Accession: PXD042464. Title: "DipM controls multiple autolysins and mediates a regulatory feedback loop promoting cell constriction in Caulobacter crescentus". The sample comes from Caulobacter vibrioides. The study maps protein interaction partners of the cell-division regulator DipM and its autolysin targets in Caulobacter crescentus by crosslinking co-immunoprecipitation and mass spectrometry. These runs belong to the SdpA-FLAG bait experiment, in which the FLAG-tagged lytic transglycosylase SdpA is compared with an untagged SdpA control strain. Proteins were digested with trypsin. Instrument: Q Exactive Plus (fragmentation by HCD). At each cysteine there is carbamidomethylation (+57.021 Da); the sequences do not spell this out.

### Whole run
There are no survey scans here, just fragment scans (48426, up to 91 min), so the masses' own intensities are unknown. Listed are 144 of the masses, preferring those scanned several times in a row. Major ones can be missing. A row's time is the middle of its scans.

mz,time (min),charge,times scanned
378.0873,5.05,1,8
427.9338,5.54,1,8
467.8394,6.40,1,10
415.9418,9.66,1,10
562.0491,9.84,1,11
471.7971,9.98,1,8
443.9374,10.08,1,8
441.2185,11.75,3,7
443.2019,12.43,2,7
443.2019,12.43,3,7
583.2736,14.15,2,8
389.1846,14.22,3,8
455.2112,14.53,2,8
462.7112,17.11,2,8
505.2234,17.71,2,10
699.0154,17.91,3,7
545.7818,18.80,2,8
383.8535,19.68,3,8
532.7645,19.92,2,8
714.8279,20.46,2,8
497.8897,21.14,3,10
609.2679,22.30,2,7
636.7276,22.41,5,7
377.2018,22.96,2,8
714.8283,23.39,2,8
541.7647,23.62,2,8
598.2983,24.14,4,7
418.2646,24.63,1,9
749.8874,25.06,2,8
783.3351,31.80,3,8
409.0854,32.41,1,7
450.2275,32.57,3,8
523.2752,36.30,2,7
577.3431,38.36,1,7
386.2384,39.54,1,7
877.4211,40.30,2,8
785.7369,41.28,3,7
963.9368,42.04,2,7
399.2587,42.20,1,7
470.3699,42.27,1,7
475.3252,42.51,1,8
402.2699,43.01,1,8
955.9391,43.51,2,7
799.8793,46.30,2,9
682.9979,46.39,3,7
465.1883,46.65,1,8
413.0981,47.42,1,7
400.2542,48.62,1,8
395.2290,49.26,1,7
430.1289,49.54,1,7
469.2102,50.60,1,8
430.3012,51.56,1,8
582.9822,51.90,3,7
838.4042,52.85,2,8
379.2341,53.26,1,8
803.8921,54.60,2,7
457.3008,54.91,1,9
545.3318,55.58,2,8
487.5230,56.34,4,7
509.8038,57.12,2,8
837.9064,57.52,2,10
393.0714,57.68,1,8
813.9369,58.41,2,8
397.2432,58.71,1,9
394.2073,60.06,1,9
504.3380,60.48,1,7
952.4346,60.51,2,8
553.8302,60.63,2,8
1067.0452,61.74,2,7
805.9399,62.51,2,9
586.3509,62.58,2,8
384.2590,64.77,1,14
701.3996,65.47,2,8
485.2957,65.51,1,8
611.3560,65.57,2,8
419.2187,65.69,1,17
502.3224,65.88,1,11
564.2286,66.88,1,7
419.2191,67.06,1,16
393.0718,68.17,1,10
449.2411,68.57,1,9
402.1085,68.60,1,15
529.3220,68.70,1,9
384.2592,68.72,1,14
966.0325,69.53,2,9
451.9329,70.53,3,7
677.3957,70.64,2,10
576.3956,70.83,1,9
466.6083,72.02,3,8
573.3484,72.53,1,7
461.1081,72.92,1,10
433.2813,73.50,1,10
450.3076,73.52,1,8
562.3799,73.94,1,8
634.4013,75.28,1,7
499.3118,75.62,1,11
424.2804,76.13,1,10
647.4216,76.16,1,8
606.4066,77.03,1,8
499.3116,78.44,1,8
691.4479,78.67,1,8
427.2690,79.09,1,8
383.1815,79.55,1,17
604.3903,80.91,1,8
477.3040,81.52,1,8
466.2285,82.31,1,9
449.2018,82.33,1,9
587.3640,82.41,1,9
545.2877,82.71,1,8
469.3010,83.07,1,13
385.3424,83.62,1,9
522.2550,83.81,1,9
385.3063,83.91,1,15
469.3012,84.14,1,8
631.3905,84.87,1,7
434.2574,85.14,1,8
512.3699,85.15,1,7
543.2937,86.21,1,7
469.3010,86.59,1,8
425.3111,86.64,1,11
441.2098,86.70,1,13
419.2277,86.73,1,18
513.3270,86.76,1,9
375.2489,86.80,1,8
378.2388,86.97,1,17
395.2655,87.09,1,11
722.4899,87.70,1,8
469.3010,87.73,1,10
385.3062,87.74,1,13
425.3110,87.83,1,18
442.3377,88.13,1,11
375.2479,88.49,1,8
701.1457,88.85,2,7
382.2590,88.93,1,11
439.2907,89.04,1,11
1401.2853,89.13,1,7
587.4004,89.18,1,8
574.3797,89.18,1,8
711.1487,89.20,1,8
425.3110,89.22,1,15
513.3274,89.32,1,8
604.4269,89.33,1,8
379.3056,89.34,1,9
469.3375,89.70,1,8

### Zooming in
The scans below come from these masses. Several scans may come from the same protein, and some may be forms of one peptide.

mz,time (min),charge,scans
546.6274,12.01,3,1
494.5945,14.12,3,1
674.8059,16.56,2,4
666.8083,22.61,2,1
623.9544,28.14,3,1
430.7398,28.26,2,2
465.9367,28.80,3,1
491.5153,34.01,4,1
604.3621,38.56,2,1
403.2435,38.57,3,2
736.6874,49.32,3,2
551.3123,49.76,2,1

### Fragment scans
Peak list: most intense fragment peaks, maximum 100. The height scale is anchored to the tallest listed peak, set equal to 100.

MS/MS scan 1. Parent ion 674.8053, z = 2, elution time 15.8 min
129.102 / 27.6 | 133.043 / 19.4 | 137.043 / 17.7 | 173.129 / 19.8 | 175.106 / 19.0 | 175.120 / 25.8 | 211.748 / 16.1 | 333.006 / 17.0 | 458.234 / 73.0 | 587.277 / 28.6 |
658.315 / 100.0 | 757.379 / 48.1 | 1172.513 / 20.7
Match: ISDEM[Oxidation]VAEGPER (0.90)
Annotation: 173.129 a2, 175.120 y1, 458.234 y4, 587.277 y5, 658.315 y6, 757.379 y7

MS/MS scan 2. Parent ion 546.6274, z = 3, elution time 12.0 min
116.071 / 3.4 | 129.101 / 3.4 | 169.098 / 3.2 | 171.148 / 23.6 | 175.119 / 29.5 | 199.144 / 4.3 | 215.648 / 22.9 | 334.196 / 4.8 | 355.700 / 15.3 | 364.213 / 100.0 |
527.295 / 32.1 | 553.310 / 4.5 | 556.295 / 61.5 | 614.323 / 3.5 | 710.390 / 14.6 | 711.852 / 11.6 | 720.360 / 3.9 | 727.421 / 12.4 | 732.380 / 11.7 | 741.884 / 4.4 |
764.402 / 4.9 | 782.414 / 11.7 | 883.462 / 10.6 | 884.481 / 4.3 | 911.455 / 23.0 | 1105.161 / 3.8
Match: VVGRDPASEPAEVRR (0.90)
Annotation: 169.098 internal PA, 171.148 a2, 175.119 y1, 199.144 b2, 215.648 y3++, 355.700 y6-NH3++, 364.213 y6++, 527.295 b5, 553.310 internal PAEVR, 556.295 y10++, 710.390 y6-NH3, 711.852 y13-NH3++, 727.421 y6, 732.380 b14++, 764.402 b8-H2O, 782.414 b8, 883.462 a9, 911.455 b9

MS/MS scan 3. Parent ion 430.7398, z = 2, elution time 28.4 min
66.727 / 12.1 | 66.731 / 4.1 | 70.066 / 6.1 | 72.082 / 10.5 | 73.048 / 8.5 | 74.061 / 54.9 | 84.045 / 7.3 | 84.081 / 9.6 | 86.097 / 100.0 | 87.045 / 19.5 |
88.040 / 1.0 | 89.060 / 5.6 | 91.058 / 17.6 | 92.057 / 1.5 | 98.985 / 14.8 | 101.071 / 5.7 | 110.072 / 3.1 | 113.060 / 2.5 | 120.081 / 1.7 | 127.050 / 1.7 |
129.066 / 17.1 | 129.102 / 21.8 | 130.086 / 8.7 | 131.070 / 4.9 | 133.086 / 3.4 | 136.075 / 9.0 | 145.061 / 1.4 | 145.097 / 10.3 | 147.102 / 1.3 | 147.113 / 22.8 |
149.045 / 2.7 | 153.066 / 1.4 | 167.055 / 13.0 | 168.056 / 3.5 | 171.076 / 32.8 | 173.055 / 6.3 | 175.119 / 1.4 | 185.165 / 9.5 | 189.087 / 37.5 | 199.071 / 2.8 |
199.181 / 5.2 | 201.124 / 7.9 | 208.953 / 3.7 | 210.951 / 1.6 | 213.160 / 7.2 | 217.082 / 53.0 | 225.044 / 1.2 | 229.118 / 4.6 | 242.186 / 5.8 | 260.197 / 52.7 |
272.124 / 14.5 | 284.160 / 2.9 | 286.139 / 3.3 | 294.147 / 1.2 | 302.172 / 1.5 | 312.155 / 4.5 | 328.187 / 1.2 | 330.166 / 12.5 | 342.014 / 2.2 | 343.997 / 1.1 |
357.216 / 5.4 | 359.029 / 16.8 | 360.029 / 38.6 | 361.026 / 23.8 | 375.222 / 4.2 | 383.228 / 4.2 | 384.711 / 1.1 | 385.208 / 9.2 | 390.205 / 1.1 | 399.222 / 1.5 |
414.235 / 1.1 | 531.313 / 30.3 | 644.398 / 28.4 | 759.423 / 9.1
Match: TDLVGDLK (0.99)
Annotation: 72.082 V immonium, 74.061 a1, 84.081 K-NH3 immonium, 86.097 L/I immonium, 88.040 D immonium, 129.102 y1-H2O, 130.086 y1-NH3, 145.061 internal GD-CO, 147.113 y1, 173.055 internal GD, 185.165 internal LV-CO, 189.087 a2, 199.071 b2-H2O, 201.124 internal DL-CO, 213.160 internal LV, 217.082 b2, 229.118 internal DL, 242.186 y2-H2O, 260.197 y2, 272.124 internal VGD, 286.139 internal GDL, 302.172 a3, 312.155 b3-H2O, 328.187 internal DLV, 330.166 b3, 357.216 y3-H2O, 375.222 y3, 385.208 internal DLVG, 414.235 y4-H2O, 531.313 y5, 644.398 y6, 759.423 y7

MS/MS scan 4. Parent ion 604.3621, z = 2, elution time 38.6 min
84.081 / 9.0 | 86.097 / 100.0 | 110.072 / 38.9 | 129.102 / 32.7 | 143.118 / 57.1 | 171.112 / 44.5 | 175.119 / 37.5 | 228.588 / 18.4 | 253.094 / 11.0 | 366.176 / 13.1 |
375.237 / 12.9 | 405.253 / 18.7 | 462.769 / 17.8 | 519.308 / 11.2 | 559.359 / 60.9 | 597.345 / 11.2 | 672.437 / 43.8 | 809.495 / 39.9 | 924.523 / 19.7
Match: AVIDHLALTVR (0.99)
Annotation: 86.097 L/I immonium, 110.072 H immonium, 143.118 a2, 171.112 b2, 175.119 y1, 253.094 internal DH, 366.176 internal IDH, 375.237 y3, 405.253 y7++, 462.769 y8++, 519.308 y9++, 559.359 y5, 672.437 y6, 809.495 y7, 924.523 y8

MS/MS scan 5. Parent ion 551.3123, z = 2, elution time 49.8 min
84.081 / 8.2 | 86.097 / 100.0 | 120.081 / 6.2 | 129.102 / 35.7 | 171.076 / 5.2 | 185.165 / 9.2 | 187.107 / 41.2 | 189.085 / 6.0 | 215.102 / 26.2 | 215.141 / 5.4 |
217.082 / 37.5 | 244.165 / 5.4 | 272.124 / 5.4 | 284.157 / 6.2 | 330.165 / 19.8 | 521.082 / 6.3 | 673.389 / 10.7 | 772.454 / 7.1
Compared with scan 3, the neutral mass is about 241.15 Da heavier. Shared peaks include that scan's b2 and b3. Shifted by that mass: scan 3's y5 to 772.454 (y8 here).
Match: TDLVGDLKGLA (0.90)
Annotation: 84.081 K-NH3 immonium, 86.097 L/I immonium, 189.085 a2, 217.082 b2, 272.124 internal VGD, 330.165 b3, 673.389 y7, 772.454 y8

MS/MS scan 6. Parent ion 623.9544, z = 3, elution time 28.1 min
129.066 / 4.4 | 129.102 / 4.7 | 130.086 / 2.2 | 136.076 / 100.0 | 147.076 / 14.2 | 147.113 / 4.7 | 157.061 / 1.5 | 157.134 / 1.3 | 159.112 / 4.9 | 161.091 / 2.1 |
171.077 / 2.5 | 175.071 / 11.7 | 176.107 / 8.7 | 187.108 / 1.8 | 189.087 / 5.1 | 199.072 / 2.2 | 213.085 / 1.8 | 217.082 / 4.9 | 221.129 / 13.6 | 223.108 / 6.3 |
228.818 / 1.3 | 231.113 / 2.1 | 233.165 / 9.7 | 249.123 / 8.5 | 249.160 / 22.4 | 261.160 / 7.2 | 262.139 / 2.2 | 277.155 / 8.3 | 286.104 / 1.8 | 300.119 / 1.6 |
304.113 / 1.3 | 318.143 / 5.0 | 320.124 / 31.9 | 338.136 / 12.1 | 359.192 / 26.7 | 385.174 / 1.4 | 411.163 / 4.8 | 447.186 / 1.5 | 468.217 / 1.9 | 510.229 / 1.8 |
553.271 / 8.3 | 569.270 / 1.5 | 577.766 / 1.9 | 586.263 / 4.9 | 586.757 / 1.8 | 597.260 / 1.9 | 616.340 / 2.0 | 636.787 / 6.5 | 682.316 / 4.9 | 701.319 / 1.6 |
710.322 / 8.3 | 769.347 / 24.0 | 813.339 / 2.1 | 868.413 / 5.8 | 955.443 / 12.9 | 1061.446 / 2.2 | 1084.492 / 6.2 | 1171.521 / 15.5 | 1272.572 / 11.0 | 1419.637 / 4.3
Match: SSYIFTSESVSEGHPDK (0.99)
Annotation: 129.102 y1-H2O, 130.086 y1-NH3, 136.076 Y immonium, 147.076 a2, 147.113 y1, 157.061 b2-H2O, 159.112 internal SV-CO, 161.091 internal TS-CO, 171.077 internal TS-H2O, 175.071 b2, 187.108 internal SV, 189.087 internal TS, 199.072 internal SE-H2O, 213.085 internal PD, 217.082 internal SE, 221.129 internal FT-CO, 231.113 internal FT-H2O, 233.165 internal IF-CO, 249.123 internal FT, 249.160 internal YI-CO, 261.160 internal IF, 262.139 y2, 277.155 internal YI, 286.104 internal SES-H2O, 304.113 internal SES, 320.124 b3-H2O, 338.136 b3, 359.192 y3, 385.174 y7++, 411.163 internal SEGH, 553.271 y5, 586.263 y11++, 636.787 y12++, 682.316 y6, 701.319 y13-H2O++, 710.322 y13++, 769.347 y7, 868.413 y8, 955.443 y9, 1084.492 y10, 1171.521 y11, 1272.572 y12, 1419.637 y13

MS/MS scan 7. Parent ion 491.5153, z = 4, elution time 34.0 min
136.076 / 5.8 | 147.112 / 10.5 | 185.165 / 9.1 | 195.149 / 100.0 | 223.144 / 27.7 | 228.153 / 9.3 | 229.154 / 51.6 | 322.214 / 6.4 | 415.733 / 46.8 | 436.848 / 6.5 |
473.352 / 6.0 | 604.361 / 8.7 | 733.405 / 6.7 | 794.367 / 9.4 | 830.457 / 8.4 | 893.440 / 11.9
Match: unidentified

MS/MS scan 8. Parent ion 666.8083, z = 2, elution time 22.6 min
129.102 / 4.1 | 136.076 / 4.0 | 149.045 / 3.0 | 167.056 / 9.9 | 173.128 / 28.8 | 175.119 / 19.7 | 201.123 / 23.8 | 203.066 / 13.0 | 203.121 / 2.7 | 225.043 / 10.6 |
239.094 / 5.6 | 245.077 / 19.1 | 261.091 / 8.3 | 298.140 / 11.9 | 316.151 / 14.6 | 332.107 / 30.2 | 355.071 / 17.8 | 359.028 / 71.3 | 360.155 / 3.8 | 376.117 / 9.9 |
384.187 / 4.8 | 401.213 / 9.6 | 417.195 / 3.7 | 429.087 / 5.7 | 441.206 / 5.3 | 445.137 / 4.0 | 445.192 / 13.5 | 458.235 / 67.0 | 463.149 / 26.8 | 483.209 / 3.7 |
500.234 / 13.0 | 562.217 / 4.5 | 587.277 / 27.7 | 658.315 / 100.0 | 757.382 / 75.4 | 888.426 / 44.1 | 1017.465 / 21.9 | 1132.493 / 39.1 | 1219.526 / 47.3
Relative to scan 1, the neutral mass is about 15.99 Da lighter. Shared peaks include scan 1's y1, y4, y5, y6 and y7.
Match: ISDEMVAEGPER (0.99)
Annotation: 173.128 a2, 175.119 y1, 201.123 b2, 203.066 internal SD, 245.077 internal DE, 261.091 internal EM, 298.140 b3-H2O, 316.151 b3, 332.107 internal SDE, 360.155 internal EMV, 376.117 internal DEM, 384.187 y3-NH3, 401.213 y3, 417.195 a4, 441.206 y4-NH3, 445.192 b4, 458.235 y4, 463.149 internal SDEM, 500.234 y9-H2O++, 587.277 y5, 658.315 y6, 757.382 y7, 888.426 y8, 1017.465 y9, 1132.493 y10, 1219.526 y11

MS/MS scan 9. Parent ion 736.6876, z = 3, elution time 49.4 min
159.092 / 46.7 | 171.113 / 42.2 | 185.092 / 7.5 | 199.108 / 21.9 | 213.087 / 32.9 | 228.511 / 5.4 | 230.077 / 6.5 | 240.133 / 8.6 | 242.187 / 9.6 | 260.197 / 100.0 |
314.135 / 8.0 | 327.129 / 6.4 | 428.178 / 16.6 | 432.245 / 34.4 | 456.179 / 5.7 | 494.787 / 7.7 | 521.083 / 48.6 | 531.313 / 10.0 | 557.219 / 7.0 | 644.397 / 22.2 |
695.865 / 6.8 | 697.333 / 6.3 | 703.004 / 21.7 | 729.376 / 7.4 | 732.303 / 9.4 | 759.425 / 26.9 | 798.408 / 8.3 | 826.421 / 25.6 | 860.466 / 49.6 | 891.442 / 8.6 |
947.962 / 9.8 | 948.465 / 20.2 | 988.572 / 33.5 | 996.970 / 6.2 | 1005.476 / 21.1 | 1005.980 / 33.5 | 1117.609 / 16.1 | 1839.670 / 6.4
Against scan 3, the neutral mass is about 1347.58 Da heavier. Shared peaks include that scan's y2, y5, y6 and y7.
Match: TPDNEGGFSWEKTDLVGDLK (0.99)
Annotation: 159.092 W immonium, 171.113 a2, 185.092 internal PD-CO, 199.108 b2, 213.087 internal PD, 230.077 internal DN, 242.187 y2-H2O, 260.197 y2, 314.135 b3, 327.129 internal PDN, 428.178 b4, 432.245 y4, 494.787 y9++, 531.313 y5, 557.219 b5, 644.397 y6, 695.865 y12++, 703.004 y19+++, 759.425 y7, 826.421 y15++, 860.466 y8, 947.962 y17++, 948.465 y17++ M+1, 988.572 y9, 996.970 y18-NH3++, 1005.476 y18++, 1005.980 y18++ M+1, 1117.609 y10

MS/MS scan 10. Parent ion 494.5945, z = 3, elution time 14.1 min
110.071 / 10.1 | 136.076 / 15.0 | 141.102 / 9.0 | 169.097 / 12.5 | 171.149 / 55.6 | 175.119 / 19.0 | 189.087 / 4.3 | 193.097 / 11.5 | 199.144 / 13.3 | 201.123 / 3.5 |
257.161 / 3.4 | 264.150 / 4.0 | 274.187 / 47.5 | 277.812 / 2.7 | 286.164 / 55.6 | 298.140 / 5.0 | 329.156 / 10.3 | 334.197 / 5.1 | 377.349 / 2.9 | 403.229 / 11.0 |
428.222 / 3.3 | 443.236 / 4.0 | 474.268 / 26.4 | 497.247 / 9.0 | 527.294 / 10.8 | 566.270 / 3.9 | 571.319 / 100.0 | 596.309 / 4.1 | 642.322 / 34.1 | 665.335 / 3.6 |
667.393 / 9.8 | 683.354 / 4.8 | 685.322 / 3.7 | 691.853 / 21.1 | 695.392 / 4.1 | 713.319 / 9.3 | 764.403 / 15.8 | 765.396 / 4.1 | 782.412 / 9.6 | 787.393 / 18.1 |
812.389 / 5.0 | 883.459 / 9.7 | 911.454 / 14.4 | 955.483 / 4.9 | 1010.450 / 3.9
Compared with scan 2, this peptide measures about 156.10 Da lighter. Shared peaks include that scan's b2, b5, b8, b9 and y1. Moved by the same mass, divided by the ion's charge: scan 2's y6 to 571.319 (y5 here), y6++ to 286.164 (y5++ here).
Match: VVGRDPASEPAEVR (0.99)
Annotation: 141.102 internal PA-CO, 169.097 internal PA, 171.149 a2, 175.119 y1, 199.144 b2, 257.161 y2-NH3, 264.150 b5++, 274.187 y2, 286.164 y5++, 298.140 internal EPA, 329.156 internal GRD, 403.229 y3, 428.222 internal VGRD, 474.268 y4, 527.294 b5, 571.319 y5, 642.322 y12++, 691.853 y13++, 764.403 b8-H2O, 765.396 b8-NH3, 782.412 b8, 787.393 y7, 883.459 a9, 911.454 b9, 955.483 y9

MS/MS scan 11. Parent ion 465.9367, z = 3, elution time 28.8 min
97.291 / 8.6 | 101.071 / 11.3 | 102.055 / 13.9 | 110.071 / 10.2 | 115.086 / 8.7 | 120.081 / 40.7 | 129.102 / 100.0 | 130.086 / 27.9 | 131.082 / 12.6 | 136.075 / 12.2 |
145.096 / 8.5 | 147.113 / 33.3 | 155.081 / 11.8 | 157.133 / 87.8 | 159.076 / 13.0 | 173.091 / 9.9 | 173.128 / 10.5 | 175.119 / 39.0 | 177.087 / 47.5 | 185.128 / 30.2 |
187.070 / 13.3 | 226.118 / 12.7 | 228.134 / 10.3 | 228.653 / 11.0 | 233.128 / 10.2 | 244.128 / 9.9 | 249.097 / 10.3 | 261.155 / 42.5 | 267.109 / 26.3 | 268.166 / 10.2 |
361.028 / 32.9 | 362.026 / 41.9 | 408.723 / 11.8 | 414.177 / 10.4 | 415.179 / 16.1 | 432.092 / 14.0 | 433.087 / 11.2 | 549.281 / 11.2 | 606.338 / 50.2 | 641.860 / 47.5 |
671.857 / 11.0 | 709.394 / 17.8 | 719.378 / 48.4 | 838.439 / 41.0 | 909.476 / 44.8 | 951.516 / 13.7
Match: LAGLRPVADEINK (0.90)
Annotation: 102.055 E immonium, 129.102 y1-H2O, 130.086 y1-NH3, 131.082 y2++, 147.113 y1, 157.133 a2, 185.128 b2, 244.128 y2-NH3, 261.155 y2, 268.166 internal PVA, 415.179 internal VADE, 606.338 y11++, 641.860 y12++

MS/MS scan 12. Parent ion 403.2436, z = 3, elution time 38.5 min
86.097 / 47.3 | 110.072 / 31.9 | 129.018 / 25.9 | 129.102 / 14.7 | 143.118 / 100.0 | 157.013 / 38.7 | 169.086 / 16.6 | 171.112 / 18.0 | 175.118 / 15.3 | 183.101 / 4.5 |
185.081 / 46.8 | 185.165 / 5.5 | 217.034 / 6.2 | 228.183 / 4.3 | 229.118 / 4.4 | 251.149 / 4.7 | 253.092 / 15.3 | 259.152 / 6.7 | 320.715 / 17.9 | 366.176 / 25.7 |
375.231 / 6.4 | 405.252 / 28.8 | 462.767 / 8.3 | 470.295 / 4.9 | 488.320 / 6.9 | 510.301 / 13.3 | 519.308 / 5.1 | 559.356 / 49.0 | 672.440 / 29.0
The same neutral mass as scan 4, in a different charge state and at about the same time. Shared peaks include scan 4's b2, y1, y3, y5, y6, y7++, y8++ and y9++.
Match: AVIDHLALTVR (0.99)
Annotation: 86.097 L/I immonium, 110.072 H immonium, 143.118 a2, 171.112 b2, 175.118 y1, 229.118 internal ID, 251.149 internal HL, 253.092 internal DH, 366.176 internal IDH, 375.231 y3, 405.252 y7++, 462.767 y8++, 488.320 y4, 510.301 y9-H2O++, 519.308 y9++, 559.356 y5, 672.440 y6

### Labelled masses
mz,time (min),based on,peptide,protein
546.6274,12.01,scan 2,VVGRDPASEPAEVRR,"ABC transporter, ATP-binding protein (A0A0H3C8C0)"
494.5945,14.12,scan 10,VVGRDPASEPAEVR,"ABC transporter, ATP-binding protein (A0A0H3C8C0)"
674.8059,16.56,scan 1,ISDEM[Oxidation]VAEGPER,"ABC transporter, ATP-binding protein (A0A0H3C8C0)"
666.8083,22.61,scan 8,ISDEMVAEGPER,"ABC transporter, ATP-binding protein (A0A0H3C8C0)"
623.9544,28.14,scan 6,SSYIFTSESVSEGHPDK,metK
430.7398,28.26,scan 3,TDLVGDLK,metK
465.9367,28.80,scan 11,LAGLRPVADEINK,"ABC transporter, ATP-binding protein (A0A0H3C8C0)"
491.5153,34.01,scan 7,unassigned,-
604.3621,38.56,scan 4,AVIDHLALTVR,"ABC transporter, ATP-binding protein (A0A0H3C8C0)"
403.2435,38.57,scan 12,AVIDHLALTVR,"ABC transporter, ATP-binding protein (A0A0H3C8C0)"
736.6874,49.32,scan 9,TPDNEGGFSWEKTDLVGDLK,metK
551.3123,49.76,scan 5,TDLVGDLKGLA,metK

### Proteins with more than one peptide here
- Scans 1, 2, 4, 8, 10, 11 and 12: 5 peptides of ABC transporter, ATP-binding protein (CCNA_01586, A0A0H3C8C0). These scans cover residues 20-30, 65-79, 106-118 and 214-225 of its 241 residues.
- Scans 3, 5, 6 and 9: 4 peptides of Methionine adenosyltransferase (metK, A0A0H3C5U2). These scans cover residues 4-20 and 385-407 of its 407 residues.